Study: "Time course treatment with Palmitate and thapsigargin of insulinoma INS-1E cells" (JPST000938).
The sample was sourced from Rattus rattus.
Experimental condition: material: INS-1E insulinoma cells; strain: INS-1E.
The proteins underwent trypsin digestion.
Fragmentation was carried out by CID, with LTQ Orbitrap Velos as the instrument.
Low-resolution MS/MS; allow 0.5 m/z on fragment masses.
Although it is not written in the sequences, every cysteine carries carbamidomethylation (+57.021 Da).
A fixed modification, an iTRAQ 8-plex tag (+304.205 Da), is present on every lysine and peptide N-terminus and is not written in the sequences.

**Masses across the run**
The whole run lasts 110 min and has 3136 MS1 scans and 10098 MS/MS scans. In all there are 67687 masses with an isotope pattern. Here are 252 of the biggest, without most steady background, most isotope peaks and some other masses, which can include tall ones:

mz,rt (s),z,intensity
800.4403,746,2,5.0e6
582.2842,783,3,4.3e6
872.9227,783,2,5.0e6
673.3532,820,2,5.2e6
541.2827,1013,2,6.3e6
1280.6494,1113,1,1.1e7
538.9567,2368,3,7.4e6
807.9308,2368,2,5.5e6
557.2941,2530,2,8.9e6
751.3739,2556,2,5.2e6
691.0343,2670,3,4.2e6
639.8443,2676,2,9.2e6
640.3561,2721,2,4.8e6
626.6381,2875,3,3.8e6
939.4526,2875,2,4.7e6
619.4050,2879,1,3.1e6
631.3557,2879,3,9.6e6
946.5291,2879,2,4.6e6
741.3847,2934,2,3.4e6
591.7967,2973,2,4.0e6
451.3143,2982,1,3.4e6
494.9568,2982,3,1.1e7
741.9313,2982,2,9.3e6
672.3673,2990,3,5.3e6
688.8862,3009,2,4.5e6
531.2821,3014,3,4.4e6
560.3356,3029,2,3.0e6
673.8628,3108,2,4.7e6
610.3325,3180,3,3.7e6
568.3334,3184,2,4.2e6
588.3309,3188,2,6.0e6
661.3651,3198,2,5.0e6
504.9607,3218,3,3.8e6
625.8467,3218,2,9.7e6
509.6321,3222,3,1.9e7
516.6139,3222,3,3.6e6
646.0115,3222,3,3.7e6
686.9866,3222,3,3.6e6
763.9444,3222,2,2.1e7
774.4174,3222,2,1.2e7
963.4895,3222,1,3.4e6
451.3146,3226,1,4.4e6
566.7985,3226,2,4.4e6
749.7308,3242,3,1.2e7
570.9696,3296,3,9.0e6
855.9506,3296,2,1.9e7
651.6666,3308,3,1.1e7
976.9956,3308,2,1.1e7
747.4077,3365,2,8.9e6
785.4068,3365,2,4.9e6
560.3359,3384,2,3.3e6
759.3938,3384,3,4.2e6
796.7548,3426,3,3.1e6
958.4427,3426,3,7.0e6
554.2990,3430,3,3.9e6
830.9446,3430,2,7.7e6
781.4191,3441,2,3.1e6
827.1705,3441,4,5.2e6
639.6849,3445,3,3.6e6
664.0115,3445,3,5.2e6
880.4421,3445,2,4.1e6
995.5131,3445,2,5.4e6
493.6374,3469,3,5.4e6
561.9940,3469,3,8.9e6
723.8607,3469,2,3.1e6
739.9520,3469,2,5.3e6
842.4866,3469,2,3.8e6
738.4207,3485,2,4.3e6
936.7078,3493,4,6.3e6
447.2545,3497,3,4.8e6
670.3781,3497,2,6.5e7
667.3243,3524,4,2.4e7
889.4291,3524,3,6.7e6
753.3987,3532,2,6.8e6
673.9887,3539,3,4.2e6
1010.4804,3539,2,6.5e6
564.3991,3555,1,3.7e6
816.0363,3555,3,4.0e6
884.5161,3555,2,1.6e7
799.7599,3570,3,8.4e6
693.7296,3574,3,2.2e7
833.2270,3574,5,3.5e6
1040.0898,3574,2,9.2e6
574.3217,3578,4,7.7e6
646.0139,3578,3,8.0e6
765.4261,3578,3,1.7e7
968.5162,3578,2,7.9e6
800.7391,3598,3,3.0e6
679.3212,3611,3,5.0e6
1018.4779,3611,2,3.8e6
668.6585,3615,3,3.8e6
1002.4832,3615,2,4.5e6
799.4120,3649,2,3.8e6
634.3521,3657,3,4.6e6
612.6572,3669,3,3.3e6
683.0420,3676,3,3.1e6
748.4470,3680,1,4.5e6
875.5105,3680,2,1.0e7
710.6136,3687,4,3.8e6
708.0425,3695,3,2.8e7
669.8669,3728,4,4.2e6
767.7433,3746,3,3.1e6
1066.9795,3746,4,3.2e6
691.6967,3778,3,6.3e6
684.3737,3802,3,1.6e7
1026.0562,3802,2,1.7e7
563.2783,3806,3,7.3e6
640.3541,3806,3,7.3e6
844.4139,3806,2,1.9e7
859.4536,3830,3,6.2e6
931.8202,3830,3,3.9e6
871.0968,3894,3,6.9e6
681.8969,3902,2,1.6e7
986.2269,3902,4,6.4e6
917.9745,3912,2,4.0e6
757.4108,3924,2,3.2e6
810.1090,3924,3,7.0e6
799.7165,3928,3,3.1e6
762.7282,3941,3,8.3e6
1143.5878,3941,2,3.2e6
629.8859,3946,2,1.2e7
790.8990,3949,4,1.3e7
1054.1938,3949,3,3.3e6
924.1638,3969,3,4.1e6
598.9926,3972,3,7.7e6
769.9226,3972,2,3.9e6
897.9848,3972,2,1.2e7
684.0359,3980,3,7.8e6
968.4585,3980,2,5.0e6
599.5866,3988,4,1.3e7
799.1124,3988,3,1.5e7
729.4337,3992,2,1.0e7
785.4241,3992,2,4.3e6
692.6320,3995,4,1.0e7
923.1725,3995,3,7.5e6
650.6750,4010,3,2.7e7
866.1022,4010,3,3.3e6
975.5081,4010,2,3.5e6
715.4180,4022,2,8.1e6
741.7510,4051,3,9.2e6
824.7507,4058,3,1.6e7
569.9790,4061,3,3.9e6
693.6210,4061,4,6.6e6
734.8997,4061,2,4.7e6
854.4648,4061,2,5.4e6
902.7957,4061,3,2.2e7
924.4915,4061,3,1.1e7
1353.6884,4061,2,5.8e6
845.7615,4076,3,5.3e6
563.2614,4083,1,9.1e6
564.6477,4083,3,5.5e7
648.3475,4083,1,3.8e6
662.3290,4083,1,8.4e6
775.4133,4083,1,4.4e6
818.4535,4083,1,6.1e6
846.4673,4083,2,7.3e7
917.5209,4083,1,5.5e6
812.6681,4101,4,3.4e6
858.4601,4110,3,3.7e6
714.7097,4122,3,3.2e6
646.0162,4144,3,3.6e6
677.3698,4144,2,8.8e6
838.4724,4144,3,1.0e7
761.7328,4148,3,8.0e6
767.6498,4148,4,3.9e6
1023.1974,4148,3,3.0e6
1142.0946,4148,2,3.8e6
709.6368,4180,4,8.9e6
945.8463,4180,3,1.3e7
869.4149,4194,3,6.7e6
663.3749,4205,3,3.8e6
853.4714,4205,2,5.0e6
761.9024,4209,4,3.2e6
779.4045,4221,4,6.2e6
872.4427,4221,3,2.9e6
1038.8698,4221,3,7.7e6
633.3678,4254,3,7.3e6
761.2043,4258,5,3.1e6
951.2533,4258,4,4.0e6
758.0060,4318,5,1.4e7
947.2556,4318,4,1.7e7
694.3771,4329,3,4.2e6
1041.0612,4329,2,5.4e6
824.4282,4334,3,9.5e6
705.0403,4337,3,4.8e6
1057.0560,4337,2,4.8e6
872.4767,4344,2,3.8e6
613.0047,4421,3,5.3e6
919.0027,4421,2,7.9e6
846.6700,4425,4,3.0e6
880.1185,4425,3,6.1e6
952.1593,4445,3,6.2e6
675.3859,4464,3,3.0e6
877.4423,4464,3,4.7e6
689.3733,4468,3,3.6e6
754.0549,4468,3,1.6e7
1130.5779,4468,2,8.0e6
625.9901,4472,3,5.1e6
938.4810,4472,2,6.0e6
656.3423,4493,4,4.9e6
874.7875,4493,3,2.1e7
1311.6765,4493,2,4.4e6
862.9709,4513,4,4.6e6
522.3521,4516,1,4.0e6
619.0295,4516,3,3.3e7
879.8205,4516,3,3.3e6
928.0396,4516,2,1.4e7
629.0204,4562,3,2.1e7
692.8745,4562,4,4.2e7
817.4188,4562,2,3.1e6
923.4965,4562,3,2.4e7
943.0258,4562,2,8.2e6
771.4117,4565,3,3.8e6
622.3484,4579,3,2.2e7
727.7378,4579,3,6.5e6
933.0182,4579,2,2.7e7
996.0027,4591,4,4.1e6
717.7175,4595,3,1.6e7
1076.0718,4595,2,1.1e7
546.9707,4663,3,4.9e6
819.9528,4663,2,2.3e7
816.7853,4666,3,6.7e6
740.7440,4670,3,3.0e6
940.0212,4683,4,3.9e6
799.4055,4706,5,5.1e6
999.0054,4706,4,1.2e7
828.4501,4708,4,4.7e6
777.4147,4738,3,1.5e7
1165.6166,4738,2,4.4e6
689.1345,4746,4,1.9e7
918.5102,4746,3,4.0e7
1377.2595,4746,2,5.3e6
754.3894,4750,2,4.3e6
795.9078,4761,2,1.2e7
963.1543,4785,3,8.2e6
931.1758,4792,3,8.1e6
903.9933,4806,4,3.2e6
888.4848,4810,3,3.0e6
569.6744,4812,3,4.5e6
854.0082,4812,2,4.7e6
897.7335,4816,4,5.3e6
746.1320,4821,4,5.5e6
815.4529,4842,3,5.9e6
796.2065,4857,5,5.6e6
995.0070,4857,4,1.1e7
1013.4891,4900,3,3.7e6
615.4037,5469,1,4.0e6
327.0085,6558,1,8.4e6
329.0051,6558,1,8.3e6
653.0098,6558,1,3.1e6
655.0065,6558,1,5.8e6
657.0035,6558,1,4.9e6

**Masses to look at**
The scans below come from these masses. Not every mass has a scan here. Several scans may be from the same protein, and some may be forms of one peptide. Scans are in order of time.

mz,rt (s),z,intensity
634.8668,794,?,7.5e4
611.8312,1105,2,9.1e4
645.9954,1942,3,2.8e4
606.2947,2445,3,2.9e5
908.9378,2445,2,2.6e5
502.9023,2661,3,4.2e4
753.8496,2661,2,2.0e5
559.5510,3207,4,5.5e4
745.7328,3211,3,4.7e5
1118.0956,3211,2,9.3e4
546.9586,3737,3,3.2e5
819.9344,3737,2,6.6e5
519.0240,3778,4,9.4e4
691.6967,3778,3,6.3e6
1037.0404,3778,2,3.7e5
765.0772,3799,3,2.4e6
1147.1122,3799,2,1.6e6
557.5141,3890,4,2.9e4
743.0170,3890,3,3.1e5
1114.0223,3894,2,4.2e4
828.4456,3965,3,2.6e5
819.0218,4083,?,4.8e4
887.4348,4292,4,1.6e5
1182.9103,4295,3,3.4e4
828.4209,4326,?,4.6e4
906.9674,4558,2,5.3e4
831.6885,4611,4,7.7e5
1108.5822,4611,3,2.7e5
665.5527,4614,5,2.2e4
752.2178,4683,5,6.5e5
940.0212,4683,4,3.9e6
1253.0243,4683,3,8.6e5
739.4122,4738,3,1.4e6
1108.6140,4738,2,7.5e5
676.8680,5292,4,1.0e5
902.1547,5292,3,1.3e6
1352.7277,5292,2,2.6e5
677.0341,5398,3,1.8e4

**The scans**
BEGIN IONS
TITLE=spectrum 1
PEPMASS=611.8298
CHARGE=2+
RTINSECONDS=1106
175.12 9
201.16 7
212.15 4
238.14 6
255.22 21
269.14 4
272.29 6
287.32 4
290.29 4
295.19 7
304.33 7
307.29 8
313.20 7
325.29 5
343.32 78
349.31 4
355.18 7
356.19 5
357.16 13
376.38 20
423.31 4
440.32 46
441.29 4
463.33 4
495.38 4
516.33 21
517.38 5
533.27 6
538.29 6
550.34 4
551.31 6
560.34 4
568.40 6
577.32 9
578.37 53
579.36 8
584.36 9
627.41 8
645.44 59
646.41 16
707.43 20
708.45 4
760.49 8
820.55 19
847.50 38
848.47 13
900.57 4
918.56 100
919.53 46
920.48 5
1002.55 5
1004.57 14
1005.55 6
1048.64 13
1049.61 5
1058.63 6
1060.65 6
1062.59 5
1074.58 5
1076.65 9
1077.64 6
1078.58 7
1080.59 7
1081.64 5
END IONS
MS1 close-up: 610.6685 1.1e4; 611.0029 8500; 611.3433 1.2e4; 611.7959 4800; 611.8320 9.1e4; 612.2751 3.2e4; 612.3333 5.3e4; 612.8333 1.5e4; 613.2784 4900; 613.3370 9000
Candidate peptides:
1. ASDELVER (0.99)
From: Sentrin-specific protease 7 (Senp7, D3ZF42, Rattus norvegicus)
Peak annotations: 175.12: y1 | 304.33: y2 | 516.33: y4 | 645.44: y5 | 760.49: y6 | 847.50: y7 | 376.38: b1 | 463.33: b2 | 578.37: b3 | 707.43: b4 | 820.55: b5 | 1048.64: b7 | 627.41: y5-H2O | 560.34: b3-H2O | 550.34: a3 | 517.38: y4 isotope | 579.36: b3 isotope | 646.41: y5 isotope | 708.45: b4 isotope | 848.47: y7 isotope | 1049.61: b7 isotope

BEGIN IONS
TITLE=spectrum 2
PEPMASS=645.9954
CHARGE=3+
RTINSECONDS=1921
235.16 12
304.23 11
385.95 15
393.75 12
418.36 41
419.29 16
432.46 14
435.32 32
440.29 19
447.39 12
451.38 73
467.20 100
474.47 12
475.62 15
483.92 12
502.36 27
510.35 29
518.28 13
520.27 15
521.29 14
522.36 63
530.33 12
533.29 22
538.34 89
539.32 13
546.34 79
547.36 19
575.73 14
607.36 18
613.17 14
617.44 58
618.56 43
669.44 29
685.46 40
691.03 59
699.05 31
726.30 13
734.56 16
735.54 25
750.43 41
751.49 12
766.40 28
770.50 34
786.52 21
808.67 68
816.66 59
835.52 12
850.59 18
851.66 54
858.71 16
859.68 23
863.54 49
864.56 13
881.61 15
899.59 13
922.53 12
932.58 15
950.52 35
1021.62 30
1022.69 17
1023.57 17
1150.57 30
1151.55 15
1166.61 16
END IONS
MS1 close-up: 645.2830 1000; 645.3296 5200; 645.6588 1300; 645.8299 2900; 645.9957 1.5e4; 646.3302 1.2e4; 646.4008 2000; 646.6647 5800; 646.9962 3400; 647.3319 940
Candidate peptides: unassigned

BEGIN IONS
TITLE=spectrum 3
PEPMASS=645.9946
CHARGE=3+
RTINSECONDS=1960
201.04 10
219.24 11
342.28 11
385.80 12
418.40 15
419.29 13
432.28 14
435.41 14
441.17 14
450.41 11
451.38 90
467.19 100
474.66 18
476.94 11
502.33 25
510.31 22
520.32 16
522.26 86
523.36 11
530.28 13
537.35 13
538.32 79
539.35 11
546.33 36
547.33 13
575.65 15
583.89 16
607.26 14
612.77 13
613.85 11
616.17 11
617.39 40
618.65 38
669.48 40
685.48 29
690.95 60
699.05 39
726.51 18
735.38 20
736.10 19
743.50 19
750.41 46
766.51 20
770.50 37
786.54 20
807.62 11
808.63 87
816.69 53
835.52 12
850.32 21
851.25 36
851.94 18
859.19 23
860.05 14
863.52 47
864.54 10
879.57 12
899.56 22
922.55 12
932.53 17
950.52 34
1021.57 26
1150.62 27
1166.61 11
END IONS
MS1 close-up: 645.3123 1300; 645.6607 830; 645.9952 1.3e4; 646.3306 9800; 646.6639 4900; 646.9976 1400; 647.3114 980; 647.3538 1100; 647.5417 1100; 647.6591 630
Candidate peptides: no reliable match

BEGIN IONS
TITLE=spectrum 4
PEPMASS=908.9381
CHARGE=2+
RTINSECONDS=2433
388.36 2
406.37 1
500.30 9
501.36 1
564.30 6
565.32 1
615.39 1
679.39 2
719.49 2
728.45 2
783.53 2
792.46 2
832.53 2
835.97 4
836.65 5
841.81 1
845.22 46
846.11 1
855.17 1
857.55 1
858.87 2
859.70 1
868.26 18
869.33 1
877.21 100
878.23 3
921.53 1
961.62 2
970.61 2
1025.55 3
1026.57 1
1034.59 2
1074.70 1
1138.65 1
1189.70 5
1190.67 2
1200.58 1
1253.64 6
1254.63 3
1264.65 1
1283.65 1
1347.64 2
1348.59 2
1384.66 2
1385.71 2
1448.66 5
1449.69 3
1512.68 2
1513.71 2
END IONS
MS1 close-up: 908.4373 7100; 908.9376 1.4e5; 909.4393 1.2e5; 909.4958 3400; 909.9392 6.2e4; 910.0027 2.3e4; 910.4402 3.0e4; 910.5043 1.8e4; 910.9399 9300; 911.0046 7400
Candidate peptides:
1. TM(ox)TELEIDM(ox)NQR (0.90)
From: Ubiquitin carboxyl-terminal hydrolase (Usp5, A6ILL7, Rattus norvegicus)
Peak annotations: 564.30: y4 | 679.39: y5 | 792.46: y6 | 783.53: b4 | 1025.55: b6 | 1138.65: b7 | 1253.64: b8 | 565.32: y4 isotope | 1026.57: b6 isotope | 1254.63: b8 isotope

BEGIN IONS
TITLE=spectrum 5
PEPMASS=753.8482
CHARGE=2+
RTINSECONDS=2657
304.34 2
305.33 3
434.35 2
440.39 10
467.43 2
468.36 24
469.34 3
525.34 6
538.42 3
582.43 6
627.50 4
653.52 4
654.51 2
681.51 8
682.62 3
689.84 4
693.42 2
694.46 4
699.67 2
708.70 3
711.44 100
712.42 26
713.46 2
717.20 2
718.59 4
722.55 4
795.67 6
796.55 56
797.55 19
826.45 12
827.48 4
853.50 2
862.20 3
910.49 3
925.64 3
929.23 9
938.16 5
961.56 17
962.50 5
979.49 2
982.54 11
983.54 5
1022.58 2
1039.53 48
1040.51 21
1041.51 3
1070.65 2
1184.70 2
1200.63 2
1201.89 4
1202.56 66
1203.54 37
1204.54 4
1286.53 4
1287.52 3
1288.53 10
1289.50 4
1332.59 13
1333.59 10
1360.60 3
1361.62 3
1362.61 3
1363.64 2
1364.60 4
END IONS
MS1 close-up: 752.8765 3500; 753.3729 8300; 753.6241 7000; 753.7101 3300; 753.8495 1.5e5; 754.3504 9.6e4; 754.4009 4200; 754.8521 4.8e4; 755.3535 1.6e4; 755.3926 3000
Candidate peptides:
1. YGGVDGGCFDR (0.99)
From: DDB1 and CUL4 associated factor 1 (Dcaf1, A0ABK0L5X1, Rattus norvegicus)
Peak annotations: 711.44: y6 | 826.45: y7 | 982.54: y9 | 1039.53: y10 | 468.36: b1 | 525.34: b2 | 582.43: b3 | 681.51: b4 | 796.55: b5 | 853.50: b6 | 910.49: b7 | 1070.65: b8 | 1332.59: b10 | 693.42: y6-H2O | 694.46: y6-NH3 | 1022.58: y10-NH3 | 440.39: a1 | 653.52: a4 | 469.34: b1 isotope | 682.62: b4 isotope | 712.42: y6 isotope | 797.55: b5 isotope | 827.48: y7 isotope | 983.54: y9 isotope | 1040.51: y10 isotope | 1333.59: b10 isotope

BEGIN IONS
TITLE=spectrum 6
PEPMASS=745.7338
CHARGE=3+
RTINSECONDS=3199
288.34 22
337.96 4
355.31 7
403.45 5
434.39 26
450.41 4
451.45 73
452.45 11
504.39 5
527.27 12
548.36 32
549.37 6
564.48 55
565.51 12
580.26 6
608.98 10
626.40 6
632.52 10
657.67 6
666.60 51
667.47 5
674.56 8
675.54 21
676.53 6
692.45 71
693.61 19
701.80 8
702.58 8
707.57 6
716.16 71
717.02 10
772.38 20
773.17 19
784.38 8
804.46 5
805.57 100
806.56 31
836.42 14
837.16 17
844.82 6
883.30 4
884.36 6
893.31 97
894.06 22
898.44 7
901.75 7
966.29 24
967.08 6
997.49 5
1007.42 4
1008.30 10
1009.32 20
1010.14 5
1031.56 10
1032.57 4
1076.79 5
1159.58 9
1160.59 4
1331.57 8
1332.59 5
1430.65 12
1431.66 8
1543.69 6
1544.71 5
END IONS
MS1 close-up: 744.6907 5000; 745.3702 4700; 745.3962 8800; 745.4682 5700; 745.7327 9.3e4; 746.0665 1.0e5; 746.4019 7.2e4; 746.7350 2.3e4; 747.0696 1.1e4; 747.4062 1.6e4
Candidate peptides:
1. ENPCPEQGDVIQIK (0.99)
From: Wolf-Hirschhorn syndrome candidate 2 (Human) (Nelfa, Q5U2N1, Rattus norvegicus)
Peak annotations: 451.45: y1 | 564.48: y2 | 692.45: y3 | 805.57: y4 | 1076.79: y7 | 844.82: y12++ | 901.75: y13++ | 548.36: b2 | 1031.56: b6 | 1159.58: b7 | 580.26: b7++ | 608.98: b8++ | 1331.57: b9 | 666.60: b9++ | 1430.65: b10 | 1543.69: b11 | 772.38: b11++ | 836.42: b12++ | 893.31: b13++ | 674.56: y3-H2O | 675.54: y3-NH3 | 434.39: b1 or y1-NH3 | 716.16: y10++ or b10++ | 452.45: y1 isotope | 549.37: b2 isotope | 565.51: y2 isotope | 676.53: y3-NH3 isotope | 693.61: y3 isotope | 806.56: y4 isotope | 1032.57: b6 isotope | 1160.59: b7 isotope | 1332.59: b9 isotope | 1431.66: b10 isotope | 1544.71: b11 isotope

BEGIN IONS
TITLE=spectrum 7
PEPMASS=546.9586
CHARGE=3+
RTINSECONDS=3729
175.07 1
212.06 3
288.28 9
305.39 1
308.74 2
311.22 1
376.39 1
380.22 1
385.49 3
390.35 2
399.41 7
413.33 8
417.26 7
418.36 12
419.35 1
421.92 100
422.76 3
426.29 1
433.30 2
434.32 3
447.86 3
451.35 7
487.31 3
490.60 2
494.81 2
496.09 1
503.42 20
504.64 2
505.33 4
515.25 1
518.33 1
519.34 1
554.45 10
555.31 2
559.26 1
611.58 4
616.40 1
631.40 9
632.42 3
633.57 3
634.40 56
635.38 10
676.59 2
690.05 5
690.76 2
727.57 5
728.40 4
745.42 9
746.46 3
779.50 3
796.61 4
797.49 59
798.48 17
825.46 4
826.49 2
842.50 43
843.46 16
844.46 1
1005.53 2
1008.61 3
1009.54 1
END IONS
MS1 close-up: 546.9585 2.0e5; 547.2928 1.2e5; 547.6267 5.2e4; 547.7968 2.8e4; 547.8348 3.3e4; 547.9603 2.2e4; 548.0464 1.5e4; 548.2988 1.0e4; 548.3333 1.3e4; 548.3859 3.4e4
Candidate peptides:
1. LSEYPNVDELR (0.99)
From: Rho guanine nucleotide exchange factor 12 (Arhgef12, Q5BMA6, Rattus norvegicus)
Peak annotations: 288.28: y2 | 417.26: y3 | 631.40: y5 | 745.42: y6 | 842.50: y7 | 421.92: y7++ | 1005.53: y8 | 503.42: y8++ | 611.58: y10++ | 418.36: b1 | 505.33: b2 | 634.40: b3 | 797.49: b4 | 447.86: b5++ | 1008.61: b6 | 554.45: b7++ | 825.46: y7-NH3 | 487.31: b2-H2O | 779.50: b4-H2O | 419.35: b1 isotope | 632.42: y5 isotope | 635.38: b3 isotope | 746.46: y6 isotope | 798.48: b4 isotope | 826.49: y7-NH3 isotope | 843.46: y7 isotope | 1009.54: b6 isotope

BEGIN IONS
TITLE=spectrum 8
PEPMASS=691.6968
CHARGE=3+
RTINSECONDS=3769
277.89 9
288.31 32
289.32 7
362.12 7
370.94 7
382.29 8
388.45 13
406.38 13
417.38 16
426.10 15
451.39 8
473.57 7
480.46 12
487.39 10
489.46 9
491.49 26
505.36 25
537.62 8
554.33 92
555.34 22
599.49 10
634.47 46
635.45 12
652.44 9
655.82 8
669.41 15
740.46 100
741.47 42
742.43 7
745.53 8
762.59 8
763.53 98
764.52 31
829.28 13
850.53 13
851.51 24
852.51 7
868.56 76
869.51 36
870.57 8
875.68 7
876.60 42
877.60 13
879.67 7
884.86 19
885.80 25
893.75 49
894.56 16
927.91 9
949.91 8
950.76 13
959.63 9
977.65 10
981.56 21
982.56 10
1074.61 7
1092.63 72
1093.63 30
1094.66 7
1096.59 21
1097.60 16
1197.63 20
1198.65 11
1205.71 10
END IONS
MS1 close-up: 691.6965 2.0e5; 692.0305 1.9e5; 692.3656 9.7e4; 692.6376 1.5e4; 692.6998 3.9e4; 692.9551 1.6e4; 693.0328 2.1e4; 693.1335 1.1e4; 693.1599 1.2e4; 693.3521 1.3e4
Candidate peptides:
1. TVEELTDLQADHELR (0.99)
From: Cilia- and flagella-associated protein 418 (Cfap418, Q6AY71, Rattus norvegicus)
Peak annotations: 288.31: y2 | 417.38: y3 | 554.33: y4 | 277.89: y4++ | 669.41: y5 | 740.46: y6 | 370.94: y6++ | 868.56: y7 | 981.56: y8 | 491.49: y8++ | 1096.59: y9 | 1197.63: y10 | 599.49: y10++ | 655.82: y11++ | 406.38: b1 | 505.36: b2 | 634.47: b3 | 763.53: b4 | 382.29: b4++ | 876.60: b5 | 977.65: b6 | 1092.63: b7 | 1205.71: b8 | 829.28: b12++ | 893.75: b13++ | 949.91: b14++ | 850.53: y7-H2O | 851.51: y7-NH3 | 487.39: b2-H2O | 745.53: b4-H2O | 959.63: b6-H2O | 1074.61: b7-H2O | 555.34: y4 isotope | 635.45: b3 isotope | 741.47: y6 isotope | 764.52: b4 isotope | 852.51: y7-NH3 isotope | 869.51: y7 isotope | 877.60: b5 isotope | 982.56: y8 isotope | 1093.63: b7 isotope | 1097.60: y9 isotope | 1198.65: y10 isotope

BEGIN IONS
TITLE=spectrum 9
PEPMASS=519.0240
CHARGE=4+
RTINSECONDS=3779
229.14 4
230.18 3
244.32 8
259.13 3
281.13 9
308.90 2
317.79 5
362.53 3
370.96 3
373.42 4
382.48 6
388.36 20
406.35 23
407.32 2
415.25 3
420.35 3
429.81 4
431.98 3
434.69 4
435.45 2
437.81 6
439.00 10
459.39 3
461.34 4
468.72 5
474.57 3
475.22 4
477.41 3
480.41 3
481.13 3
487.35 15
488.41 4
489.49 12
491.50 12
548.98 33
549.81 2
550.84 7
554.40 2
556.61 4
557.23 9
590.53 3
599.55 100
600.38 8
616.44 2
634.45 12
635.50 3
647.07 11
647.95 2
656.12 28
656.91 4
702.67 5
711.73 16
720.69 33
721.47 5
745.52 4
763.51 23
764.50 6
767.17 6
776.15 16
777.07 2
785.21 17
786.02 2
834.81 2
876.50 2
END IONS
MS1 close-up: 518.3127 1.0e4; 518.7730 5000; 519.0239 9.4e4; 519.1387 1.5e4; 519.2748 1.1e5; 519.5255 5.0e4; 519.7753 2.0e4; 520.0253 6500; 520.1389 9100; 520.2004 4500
Same neutral mass as scan 8, in a different charge state and at about the same time. Shared peaks include that scan's b1, b3, b4, b5, y4, y8++, y10++ and y11++.
Candidate peptides:
1. TVEELTDLQADHELR (0.99)
From: Cilia- and flagella-associated protein 418 (Cfap418, Q6AY71, Rattus norvegicus)
Peak annotations: 554.40: y4 | 491.50: y8++ | 548.98: y9++ | 599.55: y10++ | 656.12: y11++ | 720.69: y12++ | 785.21: y13++ | 406.35: b1 | 634.45: b3 | 763.51: b4 | 876.50: b5 | 439.00: b5++ | 489.49: b6++ | 647.07: y11-H2O++ | 776.15: y13-H2O++ | 487.35: b2-H2O | 616.44: b3-H2O | 745.52: b4-H2O | 477.41: a2 | 407.32: b1 isotope | 488.41: b2-H2O isotope | 635.50: b3 isotope | 764.50: b4 isotope

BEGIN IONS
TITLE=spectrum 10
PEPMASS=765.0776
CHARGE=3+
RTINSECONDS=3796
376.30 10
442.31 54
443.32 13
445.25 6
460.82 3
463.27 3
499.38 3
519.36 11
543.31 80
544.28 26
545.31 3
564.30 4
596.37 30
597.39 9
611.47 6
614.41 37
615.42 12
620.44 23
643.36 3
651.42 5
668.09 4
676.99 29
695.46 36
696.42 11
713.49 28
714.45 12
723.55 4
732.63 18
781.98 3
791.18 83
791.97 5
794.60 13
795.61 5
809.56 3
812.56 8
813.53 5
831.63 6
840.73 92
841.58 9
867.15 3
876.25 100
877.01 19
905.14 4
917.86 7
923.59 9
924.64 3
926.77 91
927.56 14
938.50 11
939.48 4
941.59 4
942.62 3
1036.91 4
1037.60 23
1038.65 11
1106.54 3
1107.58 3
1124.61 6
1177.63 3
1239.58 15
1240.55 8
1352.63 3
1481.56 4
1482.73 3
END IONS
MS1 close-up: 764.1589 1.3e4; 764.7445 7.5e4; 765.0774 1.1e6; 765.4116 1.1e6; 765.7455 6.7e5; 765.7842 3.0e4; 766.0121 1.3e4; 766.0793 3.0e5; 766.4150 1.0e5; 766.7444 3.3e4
Candidate peptides:
1. ASTSGTEVSDLEVVATPVAR (0.99)
From: Mitochondrial ribosomal protein S30 (Mrps30, A0A8I6AUY4, Rattus norvegicus)
Peak annotations: 442.31: y4 | 543.31: y5 | 614.41: y6 | 713.49: y7 | 812.56: y8 | 941.59: y9 | 376.30: b1 | 463.27: b2 | 564.30: b3 | 651.42: b4 | 809.56: b6 | 938.50: b7 | 1037.60: b8 | 1124.61: b9 | 1239.58: b10 | 620.44: b10++ | 1352.63: b11 | 676.99: b11++ | 791.18: b13++ | 840.73: b14++ | 876.25: b15++ | 926.77: b16++ | 596.37: y6-H2O | 695.46: y7-H2O | 794.60: y8-H2O | 923.59: y9-H2O | 445.25: b2-H2O | 1106.54: b9-H2O | 611.47: b10-H2O++ | 732.63: b12-H2O++ | 781.98: b13-H2O++ | 831.63: b14-H2O++ | 867.15: b15-H2O++ | 443.32: y4 isotope | 544.28: y5 isotope | 615.42: y6 isotope | 714.45: y7 isotope | 795.61: y8-H2O isotope | 813.53: y8 isotope | 924.64: y9-H2O isotope | 939.48: b7 isotope | 1038.65: b8 isotope | 1107.58: b9-H2O isotope | 1240.55: b10 isotope

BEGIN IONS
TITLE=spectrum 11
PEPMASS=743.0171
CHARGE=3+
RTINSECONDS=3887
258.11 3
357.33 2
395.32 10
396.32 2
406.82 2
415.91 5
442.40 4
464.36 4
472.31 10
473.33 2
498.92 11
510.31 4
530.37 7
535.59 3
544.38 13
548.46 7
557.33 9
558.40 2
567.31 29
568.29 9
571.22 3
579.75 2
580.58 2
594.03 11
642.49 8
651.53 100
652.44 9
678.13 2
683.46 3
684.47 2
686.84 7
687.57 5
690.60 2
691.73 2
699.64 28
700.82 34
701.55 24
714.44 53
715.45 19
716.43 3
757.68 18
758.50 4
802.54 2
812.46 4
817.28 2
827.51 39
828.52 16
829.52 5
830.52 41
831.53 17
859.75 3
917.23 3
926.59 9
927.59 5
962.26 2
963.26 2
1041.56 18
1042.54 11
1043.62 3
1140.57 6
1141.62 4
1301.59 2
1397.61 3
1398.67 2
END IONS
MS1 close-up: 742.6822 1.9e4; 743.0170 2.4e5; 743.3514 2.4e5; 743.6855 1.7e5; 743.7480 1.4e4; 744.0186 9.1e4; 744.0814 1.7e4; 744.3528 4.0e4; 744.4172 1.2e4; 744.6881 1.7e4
Candidate peptides:
1. HDGSEPCVDVLFGDGYR (0.99)
From: Large ribosomal subunit protein mL53 (Mrpl53, B2RYW4, Rattus norvegicus)
Peak annotations: 395.32: y3 | 510.31: y4 | 567.31: y5 | 714.44: y6 | 827.51: y7 | 926.59: y8 | 1041.56: y9 | 1140.57: y10 | 1397.61: y12 | 699.64: y12++ | 442.40: b1 | 557.33: b2 | 701.55: b4 | 830.52: b5 | 415.91: b5++ | 927.59: b6 | 544.38: b7++ | 594.03: b8++ | 1301.59: b9 | 651.53: b9++ | 700.82: b10++ | 757.68: b11++ | 859.75: b13++ | 917.23: b14++ | 683.46: b4-H2O | 812.46: b5-H2O | 396.32: y3 isotope | 558.40: b2 isotope | 568.29: y5 isotope | 715.45: y6 isotope | 828.52: y7 isotope | 831.53: b5 isotope | 1042.54: y9 isotope | 1141.62: y10 isotope | 1398.67: y12 isotope

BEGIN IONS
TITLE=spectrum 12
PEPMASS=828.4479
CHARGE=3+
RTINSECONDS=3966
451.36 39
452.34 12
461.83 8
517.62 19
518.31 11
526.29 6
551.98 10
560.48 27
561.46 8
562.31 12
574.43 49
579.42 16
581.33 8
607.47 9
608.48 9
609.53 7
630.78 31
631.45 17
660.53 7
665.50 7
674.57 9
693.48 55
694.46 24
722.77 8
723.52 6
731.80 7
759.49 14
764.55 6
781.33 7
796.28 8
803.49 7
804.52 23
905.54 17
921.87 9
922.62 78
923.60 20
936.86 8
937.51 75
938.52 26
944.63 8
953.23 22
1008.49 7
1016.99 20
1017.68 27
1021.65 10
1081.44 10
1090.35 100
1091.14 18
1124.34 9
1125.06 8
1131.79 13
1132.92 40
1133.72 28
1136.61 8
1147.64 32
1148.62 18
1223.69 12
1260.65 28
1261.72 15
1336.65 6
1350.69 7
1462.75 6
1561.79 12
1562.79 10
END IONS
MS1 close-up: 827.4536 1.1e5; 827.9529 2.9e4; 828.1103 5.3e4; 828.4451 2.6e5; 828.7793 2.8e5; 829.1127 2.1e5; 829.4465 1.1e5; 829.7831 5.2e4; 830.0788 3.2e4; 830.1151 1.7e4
Candidate peptides:
1. M(ox)ELENPILSDVTQNQK (0.99)
From: Protein tyrosine phosphatase, receptor type N2 (Ptprn2, A0A8I6AHT8, Rattus norvegicus)
Peak annotations: 451.36: y1 | 579.42: y2 | 693.48: y3 | 922.62: y5 | 461.83: y5++ | 1021.65: y6 | 1136.61: y7 | 1223.69: y8 | 1336.65: y9 | 581.33: b2 | 937.51: b5 | 1147.64: b7 | 574.43: b7++ | 1260.65: b8 | 630.78: b8++ | 674.57: b9++ | 1462.75: b10 | 731.80: b10++ | 1561.79: b11 | 781.33: b11++ | 953.23: b14++ | 562.31: y2-NH3 | 803.49: y4-H2O | 804.52: y4-NH3 | 905.54: y5-NH3 | 665.50: b9-H2O++ | 1016.99: b15++ or y15++ | 923.60: y5 isotope | 938.52: b5 isotope | 1148.62: b7 isotope | 1261.72: b8 isotope | 1562.79: b11 isotope

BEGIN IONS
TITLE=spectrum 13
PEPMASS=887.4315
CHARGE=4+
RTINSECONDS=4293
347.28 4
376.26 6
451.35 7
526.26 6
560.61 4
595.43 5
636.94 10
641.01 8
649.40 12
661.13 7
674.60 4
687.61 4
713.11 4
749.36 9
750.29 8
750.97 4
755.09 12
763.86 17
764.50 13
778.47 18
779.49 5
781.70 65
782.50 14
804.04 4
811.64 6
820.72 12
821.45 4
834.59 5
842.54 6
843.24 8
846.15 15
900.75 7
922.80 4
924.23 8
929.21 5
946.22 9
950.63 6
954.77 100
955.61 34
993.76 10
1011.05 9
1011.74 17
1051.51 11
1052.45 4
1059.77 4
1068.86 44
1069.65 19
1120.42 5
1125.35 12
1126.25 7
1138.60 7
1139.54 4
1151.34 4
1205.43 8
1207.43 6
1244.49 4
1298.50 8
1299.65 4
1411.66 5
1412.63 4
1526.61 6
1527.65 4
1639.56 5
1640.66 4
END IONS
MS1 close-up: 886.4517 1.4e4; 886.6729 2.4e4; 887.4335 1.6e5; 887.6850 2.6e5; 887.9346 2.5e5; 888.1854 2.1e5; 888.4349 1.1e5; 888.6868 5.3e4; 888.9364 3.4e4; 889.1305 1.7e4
Candidate peptides:
1. ACIEN(deam)GTSCIDICGEPQFLELM(ox)HVK (0.85)
From: Saccharopine dehydrogenase-like oxidoreductase (Sccpdh, Q6AY30, Rattus norvegicus)
Peak annotations: 451.35: y1 | 687.61: y3 | 834.59: y4 | 595.43: y7++ | 781.70: y10++ | 846.15: y11++ | 954.77: y13++ | 636.94: y13+++ | 1011.05: y14++ | 674.60: y14+++ | 1068.86: y15++ | 1125.35: y16++ | 1205.43: y17++ | 376.26: b1 | 649.40: b3 | 778.47: b4 | 950.63: b6 | 1051.51: b7 | 1138.60: b8 | 1298.50: b9 | 1411.66: b10 | 1526.61: b11 | 763.86: b11++ | 820.72: b12++ | 929.21: b14++ | 993.76: b15++ | 811.64: b12-H2O++ | 779.49: b4 isotope | 1052.45: b7 isotope | 1139.54: b8 isotope | 1299.65: b9 isotope | 1412.63: b10 isotope | 1527.65: b11 isotope

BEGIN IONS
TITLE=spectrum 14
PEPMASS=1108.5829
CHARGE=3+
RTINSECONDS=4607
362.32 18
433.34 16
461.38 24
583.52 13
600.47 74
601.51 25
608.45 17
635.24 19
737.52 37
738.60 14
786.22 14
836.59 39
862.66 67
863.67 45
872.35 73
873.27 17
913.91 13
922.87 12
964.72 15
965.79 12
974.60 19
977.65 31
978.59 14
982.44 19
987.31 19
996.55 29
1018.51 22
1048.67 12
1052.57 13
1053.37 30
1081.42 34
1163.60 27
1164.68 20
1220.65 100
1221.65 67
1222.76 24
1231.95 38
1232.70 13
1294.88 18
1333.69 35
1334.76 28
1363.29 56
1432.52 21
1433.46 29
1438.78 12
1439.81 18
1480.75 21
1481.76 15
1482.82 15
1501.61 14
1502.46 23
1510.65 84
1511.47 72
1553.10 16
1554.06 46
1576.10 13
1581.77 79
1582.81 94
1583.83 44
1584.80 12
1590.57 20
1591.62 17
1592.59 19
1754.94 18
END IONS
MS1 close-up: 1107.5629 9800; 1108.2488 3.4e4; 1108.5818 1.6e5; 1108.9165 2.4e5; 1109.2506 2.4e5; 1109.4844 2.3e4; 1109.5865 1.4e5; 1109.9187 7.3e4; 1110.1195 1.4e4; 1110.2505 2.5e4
Candidate peptides:
1. GVFEVKSTNGDTFLGGEDFDQALLR (0.99)
From: Stress-70 protein, mitochondrial (Hspa9, P48721, Rattus norvegicus)
Peak annotations: 600.47: y5 | 862.66: y7 | 977.65: y8 | 1163.60: y10 | 1220.65: y11 | 1333.69: y12 | 1480.75: y13 | 1581.77: y14 | 1432.52: y23++ | 362.32: b1 | 461.38: b2 | 608.45: b3 | 737.52: b4 | 836.59: b5 | 635.24: b6++ | 786.22: b9++ | 872.35: b11++ | 922.87: b12++ | 1052.57: b14++ | 1081.42: b15++ | 1231.95: b18++ | 583.52: y5-NH3 | 1439.81: b8-NH3 | 987.31: b13-H2O++ | 433.34: a2 | 601.51: y5 isotope | 738.60: b4 isotope | 863.67: y7 isotope | 978.59: y8 isotope | 1164.68: y10 isotope | 1221.65: y11 isotope | 1334.76: y12 isotope | 1582.81: y14 isotope

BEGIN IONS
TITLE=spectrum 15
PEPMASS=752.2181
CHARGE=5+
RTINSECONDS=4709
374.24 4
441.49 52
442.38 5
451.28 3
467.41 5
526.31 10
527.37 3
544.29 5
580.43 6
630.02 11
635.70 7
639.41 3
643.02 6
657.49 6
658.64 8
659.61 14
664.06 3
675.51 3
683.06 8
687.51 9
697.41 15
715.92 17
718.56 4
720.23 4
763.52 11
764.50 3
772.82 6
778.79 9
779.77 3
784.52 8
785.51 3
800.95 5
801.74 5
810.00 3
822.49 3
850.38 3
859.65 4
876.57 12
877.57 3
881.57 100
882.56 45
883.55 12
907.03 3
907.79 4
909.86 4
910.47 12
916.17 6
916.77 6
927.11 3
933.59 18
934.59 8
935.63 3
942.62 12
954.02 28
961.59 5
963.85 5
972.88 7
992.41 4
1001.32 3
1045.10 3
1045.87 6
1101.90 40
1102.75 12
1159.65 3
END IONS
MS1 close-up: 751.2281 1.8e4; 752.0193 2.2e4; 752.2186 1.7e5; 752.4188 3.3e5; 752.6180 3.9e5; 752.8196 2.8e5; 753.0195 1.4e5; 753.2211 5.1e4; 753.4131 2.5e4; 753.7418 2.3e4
Candidate peptides:
1. EVDDLGPEVGDIKIIPLYSTLPPQQQQR (0.90)
From: ATP-dependent RNA helicase DHX15 (Dhx15, A0A8I5ZT94, Rattus norvegicus)
Peak annotations: 687.51: y5 | 784.52: y6 | 881.57: y7 | 441.49: y7++ | 778.79: y13++ | 942.62: y22+++ | 763.52: b4 | 876.57: b5 | 933.59: b6 | 1159.65: b8 | 630.02: b9++ | 715.92: b11++ | 1101.90: b15++ | 764.50: b4 isotope | 785.51: y6 isotope | 877.57: b5 isotope | 882.56: y7 isotope | 934.59: b6 isotope

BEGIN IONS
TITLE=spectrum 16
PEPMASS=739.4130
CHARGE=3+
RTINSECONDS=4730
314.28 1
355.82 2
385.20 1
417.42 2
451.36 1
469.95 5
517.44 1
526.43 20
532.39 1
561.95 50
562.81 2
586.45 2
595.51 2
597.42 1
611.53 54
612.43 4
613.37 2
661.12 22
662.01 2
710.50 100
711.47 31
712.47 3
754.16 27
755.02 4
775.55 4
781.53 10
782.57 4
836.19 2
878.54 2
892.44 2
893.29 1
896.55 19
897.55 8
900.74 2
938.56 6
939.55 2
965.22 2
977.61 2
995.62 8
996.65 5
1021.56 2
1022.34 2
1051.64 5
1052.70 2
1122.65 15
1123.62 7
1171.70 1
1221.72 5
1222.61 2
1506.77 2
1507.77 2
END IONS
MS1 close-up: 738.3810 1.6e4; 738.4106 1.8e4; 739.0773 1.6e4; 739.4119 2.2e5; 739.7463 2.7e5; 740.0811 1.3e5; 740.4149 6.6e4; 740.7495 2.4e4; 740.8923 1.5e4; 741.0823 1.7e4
Candidate peptides:
1. NINEYLAVVDAPPVELR (0.99)
From: FAD-dependent oxidoreductase domain-containing protein 1 (Foxred1, A6JYJ8, Rattus norvegicus)
Peak annotations: 417.42: y3 | 710.50: y6 | 355.82: y6++ | 781.53: y7 | 896.55: y8 | 995.62: y9 | 532.39: b2 | 775.55: b4 | 938.56: b5 | 469.95: b5++ | 1051.64: b6 | 526.43: b6++ | 1122.65: b7 | 561.95: b7++ | 1221.72: b8 | 611.53: b8++ | 661.12: b9++ | 1506.77: b11 | 754.16: b11++ | 965.22: b15++ | 711.47: y6 isotope | 782.57: y7 isotope | 897.55: y8 isotope | 939.55: b5 isotope | 996.65: y9 isotope | 1052.70: b6 isotope | 1123.62: b7 isotope | 1222.61: b8 isotope | 1507.77: b11 isotope

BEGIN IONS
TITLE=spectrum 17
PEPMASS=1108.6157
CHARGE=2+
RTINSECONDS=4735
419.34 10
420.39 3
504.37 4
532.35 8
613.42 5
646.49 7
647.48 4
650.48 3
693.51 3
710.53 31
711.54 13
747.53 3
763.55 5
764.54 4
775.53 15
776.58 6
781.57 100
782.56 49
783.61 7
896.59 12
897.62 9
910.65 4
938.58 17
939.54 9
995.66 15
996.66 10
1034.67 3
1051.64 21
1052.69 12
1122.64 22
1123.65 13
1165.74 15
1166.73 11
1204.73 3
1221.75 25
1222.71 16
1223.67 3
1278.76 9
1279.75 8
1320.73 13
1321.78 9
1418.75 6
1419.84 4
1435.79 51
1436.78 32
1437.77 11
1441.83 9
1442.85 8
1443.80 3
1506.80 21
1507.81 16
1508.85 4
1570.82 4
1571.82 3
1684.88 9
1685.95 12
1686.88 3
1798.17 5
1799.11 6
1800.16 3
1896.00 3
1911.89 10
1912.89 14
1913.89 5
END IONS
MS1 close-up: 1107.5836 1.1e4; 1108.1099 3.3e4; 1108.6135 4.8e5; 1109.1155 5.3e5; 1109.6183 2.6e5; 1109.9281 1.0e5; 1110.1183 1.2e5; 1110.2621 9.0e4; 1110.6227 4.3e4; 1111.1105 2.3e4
Same neutral mass as scan 16, at another charge and at about the same time. The peaks in common include that scan's b6, b7, b8, b11, y6, y7, y8 and y9.
Candidate peptides:
1. NINEYLAVVDAPPVELR (0.99)
From: FAD-dependent oxidoreductase domain-containing protein 1 (Foxred1, A6JYJ8, Rattus norvegicus)
Peak annotations: 613.42: y5 | 710.53: y6 | 781.57: y7 | 896.59: y8 | 995.66: y9 | 1165.74: y11 | 1278.76: y12 | 1441.83: y13 | 1570.82: y14 | 1684.88: y15 | 1798.17: y16 | 419.34: b1 | 532.35: b2 | 646.49: b3 | 775.53: b4 | 938.58: b5 | 1051.64: b6 | 1122.64: b7 | 1221.75: b8 | 1320.73: b9 | 1435.79: b10 | 1506.80: b11 | 693.51: y6-NH3 | 763.55: y7-H2O | 1034.67: b6-NH3 | 1204.73: b8-NH3 | 1418.75: b10-NH3 | 504.37: a2 | 747.53: a4 | 910.65: a5 | 420.39: b1 isotope | 647.48: b3 isotope | 711.54: y6 isotope | 776.58: b4 isotope | 782.56: y7 isotope | 897.62: y8 isotope | 939.54: b5 isotope | 996.66: y9 isotope | 1052.69: b6 isotope | 1123.65: b7 isotope | 1166.73: y11 isotope | 1222.71: b8 isotope | 1279.75: y12 isotope | 1321.78: b9 isotope | 1419.84: b10-NH3 isotope | 1436.78: b10 isotope | 1442.85: y13 isotope | 1507.81: b11 isotope | 1571.82: y14 isotope | 1685.95: y15 isotope | 1799.11: y16 isotope

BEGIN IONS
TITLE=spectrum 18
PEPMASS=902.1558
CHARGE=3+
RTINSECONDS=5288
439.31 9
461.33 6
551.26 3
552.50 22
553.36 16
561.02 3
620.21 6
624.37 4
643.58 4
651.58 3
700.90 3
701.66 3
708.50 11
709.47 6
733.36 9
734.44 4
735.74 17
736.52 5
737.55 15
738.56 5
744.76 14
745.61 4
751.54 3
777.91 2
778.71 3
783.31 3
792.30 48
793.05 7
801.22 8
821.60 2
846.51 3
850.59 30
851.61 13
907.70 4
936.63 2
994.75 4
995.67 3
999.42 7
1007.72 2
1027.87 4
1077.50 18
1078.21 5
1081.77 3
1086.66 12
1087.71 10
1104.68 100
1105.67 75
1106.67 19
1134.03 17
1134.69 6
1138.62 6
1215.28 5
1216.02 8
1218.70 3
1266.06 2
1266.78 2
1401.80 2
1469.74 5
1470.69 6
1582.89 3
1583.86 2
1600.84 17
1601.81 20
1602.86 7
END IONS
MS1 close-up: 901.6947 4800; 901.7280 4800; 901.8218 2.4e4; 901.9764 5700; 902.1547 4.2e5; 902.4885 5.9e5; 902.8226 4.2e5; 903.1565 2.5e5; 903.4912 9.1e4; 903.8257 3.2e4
Candidate peptides:
1. GVYIIGSSGFDSIPADLGVLYTR (0.99)
From: Saccharopine dehydrogenase-like oxidoreductase (Sccpdh, Q6AY30, Rattus norvegicus)
Peak annotations: 439.31: y3 | 552.50: y4 | 651.58: y5 | 708.50: y6 | 821.60: y7 | 936.63: y8 | 1007.72: y9 | 1104.68: y10 | 461.33: b2 | 624.37: b3 | 737.55: b4 | 850.59: b5 | 907.70: b6 | 994.75: b7 | 1081.77: b8 | 1138.62: b9 | 700.90: b11++ | 744.76: b12++ | 1600.84: b13 | 801.22: b13++ | 1077.50: b19++ | 1134.03: b20++ | 1215.28: b21++ | 1086.66: y10-H2O | 1401.80: y13-H2O | 735.74: b12-H2O++ | 1582.89: b13-H2O | 792.30: b13-H2O++ | 709.47: y6 isotope | 738.56: b4 isotope | 851.61: b5 isotope | 995.67: b7 isotope | 1087.71: y10-H2O isotope | 1105.67: y10 isotope | 1583.86: b13-H2O isotope | 1601.81: b13 isotope

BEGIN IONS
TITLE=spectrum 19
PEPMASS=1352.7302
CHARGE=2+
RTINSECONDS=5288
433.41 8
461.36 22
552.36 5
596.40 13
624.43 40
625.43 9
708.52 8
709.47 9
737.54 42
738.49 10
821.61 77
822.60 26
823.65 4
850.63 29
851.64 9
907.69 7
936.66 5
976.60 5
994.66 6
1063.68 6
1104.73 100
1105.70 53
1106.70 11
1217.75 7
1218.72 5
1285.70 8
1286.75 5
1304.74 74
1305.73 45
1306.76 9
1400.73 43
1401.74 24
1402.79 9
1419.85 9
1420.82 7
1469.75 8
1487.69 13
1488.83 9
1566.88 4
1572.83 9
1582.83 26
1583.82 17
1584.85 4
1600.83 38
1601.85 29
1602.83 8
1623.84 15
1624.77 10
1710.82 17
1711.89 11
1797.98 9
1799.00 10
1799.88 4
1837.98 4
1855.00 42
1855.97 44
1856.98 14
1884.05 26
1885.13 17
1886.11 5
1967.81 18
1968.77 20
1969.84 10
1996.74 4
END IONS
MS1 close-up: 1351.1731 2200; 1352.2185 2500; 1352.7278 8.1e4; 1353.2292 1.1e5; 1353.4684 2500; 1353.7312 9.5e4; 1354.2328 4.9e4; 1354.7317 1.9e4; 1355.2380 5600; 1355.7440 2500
Same neutral mass as scan 18, at another charge and at about the same time. Recurring here: that scan's b6, b7, b13, y4, y6, y7, y8 and y10.
Candidate peptides:
1. GVYIIGSSGFDSIPADLGVLYTR (0.99)
From: Saccharopine dehydrogenase-like oxidoreductase (Sccpdh, Q6AY30, Rattus norvegicus)
Peak annotations: 552.36: y4 | 708.52: y6 | 821.61: y7 | 936.66: y8 | 1104.73: y10 | 1217.75: y11 | 1304.74: y12 | 1419.85: y13 | 1566.88: y14 | 1623.84: y15 | 1710.82: y16 | 1797.98: y17 | 1855.00: y18 | 461.36: b2 | 624.43: b3 | 737.54: b4 | 850.63: b5 | 907.69: b6 | 994.66: b7 | 1285.70: b10 | 1400.73: b11 | 1487.69: b12 | 1600.83: b13 | 1884.05: b16 | 1837.98: y18-NH3 | 976.60: b7-H2O | 1063.68: b8-H2O | 1469.75: b12-H2O | 1582.83: b13-H2O | 433.41: a2 | 596.40: a3 | 709.47: a4 | 625.43: b3 isotope | 738.49: b4 isotope | 851.64: b5 isotope | 1105.70: y10 isotope | 1218.72: y11 isotope | 1305.73: y12 isotope | 1420.82: y13 isotope | 1488.83: b12 isotope | 1583.82: b13-H2O isotope | 1601.85: b13 isotope | 1624.77: y15 isotope | 1711.89: y16 isotope | 1799.00: y17 isotope | 1855.97: y18 isotope | 1885.13: b16 isotope

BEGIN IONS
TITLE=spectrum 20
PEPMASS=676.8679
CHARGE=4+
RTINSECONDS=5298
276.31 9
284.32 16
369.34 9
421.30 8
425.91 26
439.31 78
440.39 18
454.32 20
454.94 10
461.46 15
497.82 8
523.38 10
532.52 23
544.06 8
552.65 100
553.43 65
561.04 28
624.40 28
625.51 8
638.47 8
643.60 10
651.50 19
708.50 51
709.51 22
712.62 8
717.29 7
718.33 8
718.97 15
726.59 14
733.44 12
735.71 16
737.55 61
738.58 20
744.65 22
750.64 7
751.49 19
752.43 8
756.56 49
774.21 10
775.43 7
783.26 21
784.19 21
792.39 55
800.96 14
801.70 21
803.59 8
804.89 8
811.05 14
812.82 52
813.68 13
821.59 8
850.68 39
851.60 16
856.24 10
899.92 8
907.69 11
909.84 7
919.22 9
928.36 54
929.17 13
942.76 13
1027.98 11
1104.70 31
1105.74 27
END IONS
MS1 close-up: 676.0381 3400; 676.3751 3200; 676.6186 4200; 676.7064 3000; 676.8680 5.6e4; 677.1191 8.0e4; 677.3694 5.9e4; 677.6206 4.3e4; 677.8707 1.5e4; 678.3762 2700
The same neutral mass as scan 18, in a different charge state and at about the same time. Recurring here: that scan's b6, b12++, b13++, y3, y5, y6, y7 and y10.
Candidate peptides:
1. GVYIIGSSGFDSIPADLGVLYTR (0.99)
From: Saccharopine dehydrogenase-like oxidoreductase (Sccpdh, Q6AY30, Rattus norvegicus)
Peak annotations: 276.31: y2 | 439.31: y3 | 651.50: y5 | 708.50: y6 | 821.59: y7 | 1104.70: y10 | 812.82: y15++ | 856.24: y16++ | 928.36: y18++ | 461.46: b2 | 624.40: b3 | 737.55: b4 | 850.68: b5 | 907.69: b6 | 744.65: b12++ | 800.96: b13++ | 942.76: b16++ | 421.30: y3-H2O | 440.39: y3 isotope | 625.51: b3 isotope | 709.51: y6 isotope | 738.58: b4 isotope | 851.60: b5 isotope | 1105.74: y10 isotope

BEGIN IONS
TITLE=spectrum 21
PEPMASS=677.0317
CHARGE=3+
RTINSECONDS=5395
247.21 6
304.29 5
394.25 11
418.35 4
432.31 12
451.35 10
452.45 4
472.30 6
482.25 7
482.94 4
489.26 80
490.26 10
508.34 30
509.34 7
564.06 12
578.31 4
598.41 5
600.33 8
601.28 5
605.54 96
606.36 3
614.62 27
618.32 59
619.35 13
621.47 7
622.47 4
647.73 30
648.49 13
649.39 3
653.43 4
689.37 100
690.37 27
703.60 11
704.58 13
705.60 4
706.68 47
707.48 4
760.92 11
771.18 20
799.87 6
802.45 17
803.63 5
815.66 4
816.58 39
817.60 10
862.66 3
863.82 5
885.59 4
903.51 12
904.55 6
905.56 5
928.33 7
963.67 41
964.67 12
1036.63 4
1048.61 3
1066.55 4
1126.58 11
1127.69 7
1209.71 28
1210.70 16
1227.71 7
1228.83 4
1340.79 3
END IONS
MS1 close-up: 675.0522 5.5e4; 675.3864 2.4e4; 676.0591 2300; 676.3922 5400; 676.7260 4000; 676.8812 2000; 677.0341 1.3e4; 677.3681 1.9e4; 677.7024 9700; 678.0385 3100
Candidate peptides:
1. LGDLLFYTIAEGQER (0.99)
From: Glutaminase liver isoform, mitochondrial (Gls2, P28492, Rattus norvegicus)
Peak annotations: 304.29: y2 | 432.31: y3 | 489.26: y4 | 618.32: y5 | 689.37: y6 | 802.45: y7 | 903.51: y8 | 1066.55: y9 | 418.35: b1 | 703.60: b4 | 816.58: b5 | 963.67: b6 | 1126.58: b7 | 564.06: b7++ | 1227.71: b8 | 614.62: b8++ | 1340.79: b9 | 706.68: b10++ | 771.18: b11++ | 472.30: y4-NH3 | 600.33: y5-H2O | 1048.61: y9-H2O | 598.41: y10-H2O++ | 1209.71: b8-H2O | 605.54: b8-H2O++ | 490.26: y4 isotope | 619.35: y5 isotope | 690.37: y6 isotope | 803.63: y7 isotope | 817.60: b5 isotope | 904.55: y8 isotope | 964.67: b6 isotope | 1127.69: b7 isotope | 1210.70: b8-H2O isotope | 1228.83: b8 isotope

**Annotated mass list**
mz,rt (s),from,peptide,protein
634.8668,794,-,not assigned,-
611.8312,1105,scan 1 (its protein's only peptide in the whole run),ASDELVER,Senp7 (rests on one peptide)
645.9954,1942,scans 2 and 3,not assigned,-
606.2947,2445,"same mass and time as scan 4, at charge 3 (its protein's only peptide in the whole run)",TM(ox)TELEIDM(ox)NQR,Usp5 (rests on one peptide)
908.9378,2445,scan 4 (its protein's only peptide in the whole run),TM(ox)TELEIDM(ox)NQR,Usp5 (rests on one peptide)
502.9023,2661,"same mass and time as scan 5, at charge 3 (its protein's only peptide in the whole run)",YGGVDGGCFDR,Dcaf1 (rests on one peptide)
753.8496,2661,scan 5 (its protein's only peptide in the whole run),YGGVDGGCFDR,Dcaf1 (rests on one peptide)
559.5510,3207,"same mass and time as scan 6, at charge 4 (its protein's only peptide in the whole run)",ENPCPEQGDVIQIK,Nelfa (rests on one peptide)
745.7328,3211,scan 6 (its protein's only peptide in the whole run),ENPCPEQGDVIQIK,Nelfa (rests on one peptide)
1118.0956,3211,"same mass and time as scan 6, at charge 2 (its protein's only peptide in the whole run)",ENPCPEQGDVIQIK,Nelfa (rests on one peptide)
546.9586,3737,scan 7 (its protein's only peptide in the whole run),LSEYPNVDELR,Arhgef12 (rests on one peptide)
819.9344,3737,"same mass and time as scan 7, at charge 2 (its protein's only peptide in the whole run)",LSEYPNVDELR,Arhgef12 (rests on one peptide)
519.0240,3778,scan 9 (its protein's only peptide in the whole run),TVEELTDLQADHELR,Cfap418 (rests on one peptide)
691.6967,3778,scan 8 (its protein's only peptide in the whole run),TVEELTDLQADHELR,Cfap418 (rests on one peptide)
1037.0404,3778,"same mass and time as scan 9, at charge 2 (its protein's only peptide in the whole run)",TVEELTDLQADHELR,Cfap418 (rests on one peptide)
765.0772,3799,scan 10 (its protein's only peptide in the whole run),ASTSGTEVSDLEVVATPVAR,Mrps30 (rests on one peptide)
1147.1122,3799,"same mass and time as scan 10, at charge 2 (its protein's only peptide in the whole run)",ASTSGTEVSDLEVVATPVAR,Mrps30 (rests on one peptide)
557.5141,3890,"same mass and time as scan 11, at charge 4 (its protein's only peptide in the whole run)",HDGSEPCVDVLFGDGYR,Mrpl53 (rests on one peptide)
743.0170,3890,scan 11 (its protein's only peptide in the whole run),HDGSEPCVDVLFGDGYR,Mrpl53 (rests on one peptide)
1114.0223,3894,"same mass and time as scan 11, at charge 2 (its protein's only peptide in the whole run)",HDGSEPCVDVLFGDGYR,Mrpl53 (rests on one peptide)
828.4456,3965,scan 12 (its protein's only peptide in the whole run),M(ox)ELENPILSDVTQNQK,Ptprn2 (rests on one peptide)
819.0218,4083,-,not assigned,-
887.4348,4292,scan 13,ACIEN(deam)GTSCIDICGEPQFLELM(ox)HVK,Sccpdh
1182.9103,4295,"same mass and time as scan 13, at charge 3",ACIEN(deam)GTSCIDICGEPQFLELM(ox)HVK,Sccpdh
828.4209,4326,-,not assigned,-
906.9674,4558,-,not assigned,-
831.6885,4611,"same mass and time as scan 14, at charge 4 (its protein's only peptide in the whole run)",GVFEVKSTNGDTFLGGEDFDQALLR,Hspa9 (rests on one peptide)
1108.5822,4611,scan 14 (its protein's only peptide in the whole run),GVFEVKSTNGDTFLGGEDFDQALLR,Hspa9 (rests on one peptide)
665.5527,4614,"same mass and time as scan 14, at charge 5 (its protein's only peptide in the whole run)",GVFEVKSTNGDTFLGGEDFDQALLR,Hspa9 (rests on one peptide)
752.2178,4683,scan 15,EVDDLGPEVGDIKIIPLYSTLPPQQQQR,Dhx15
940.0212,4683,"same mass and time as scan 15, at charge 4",EVDDLGPEVGDIKIIPLYSTLPPQQQQR,Dhx15
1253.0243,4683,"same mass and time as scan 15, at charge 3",EVDDLGPEVGDIKIIPLYSTLPPQQQQR,Dhx15
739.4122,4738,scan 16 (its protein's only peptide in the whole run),NINEYLAVVDAPPVELR,Foxred1 (rests on one peptide)
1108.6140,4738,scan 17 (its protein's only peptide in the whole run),NINEYLAVVDAPPVELR,Foxred1 (rests on one peptide)
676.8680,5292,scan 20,GVYIIGSSGFDSIPADLGVLYTR,Sccpdh
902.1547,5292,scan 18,GVYIIGSSGFDSIPADLGVLYTR,Sccpdh
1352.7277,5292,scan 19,GVYIIGSSGFDSIPADLGVLYTR,Sccpdh
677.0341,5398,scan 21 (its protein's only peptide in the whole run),LGDLLFYTIAEGQER,Gls2 (rests on one peptide)

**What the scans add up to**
- Scans 13, 18, 19 and 20: 2 peptides of Saccharopine dehydrogenase-like oxidoreductase (Sccpdh, Q6AY30, Rattus norvegicus). These scans cover residues 112-136 and 145-167 of its 429 residues.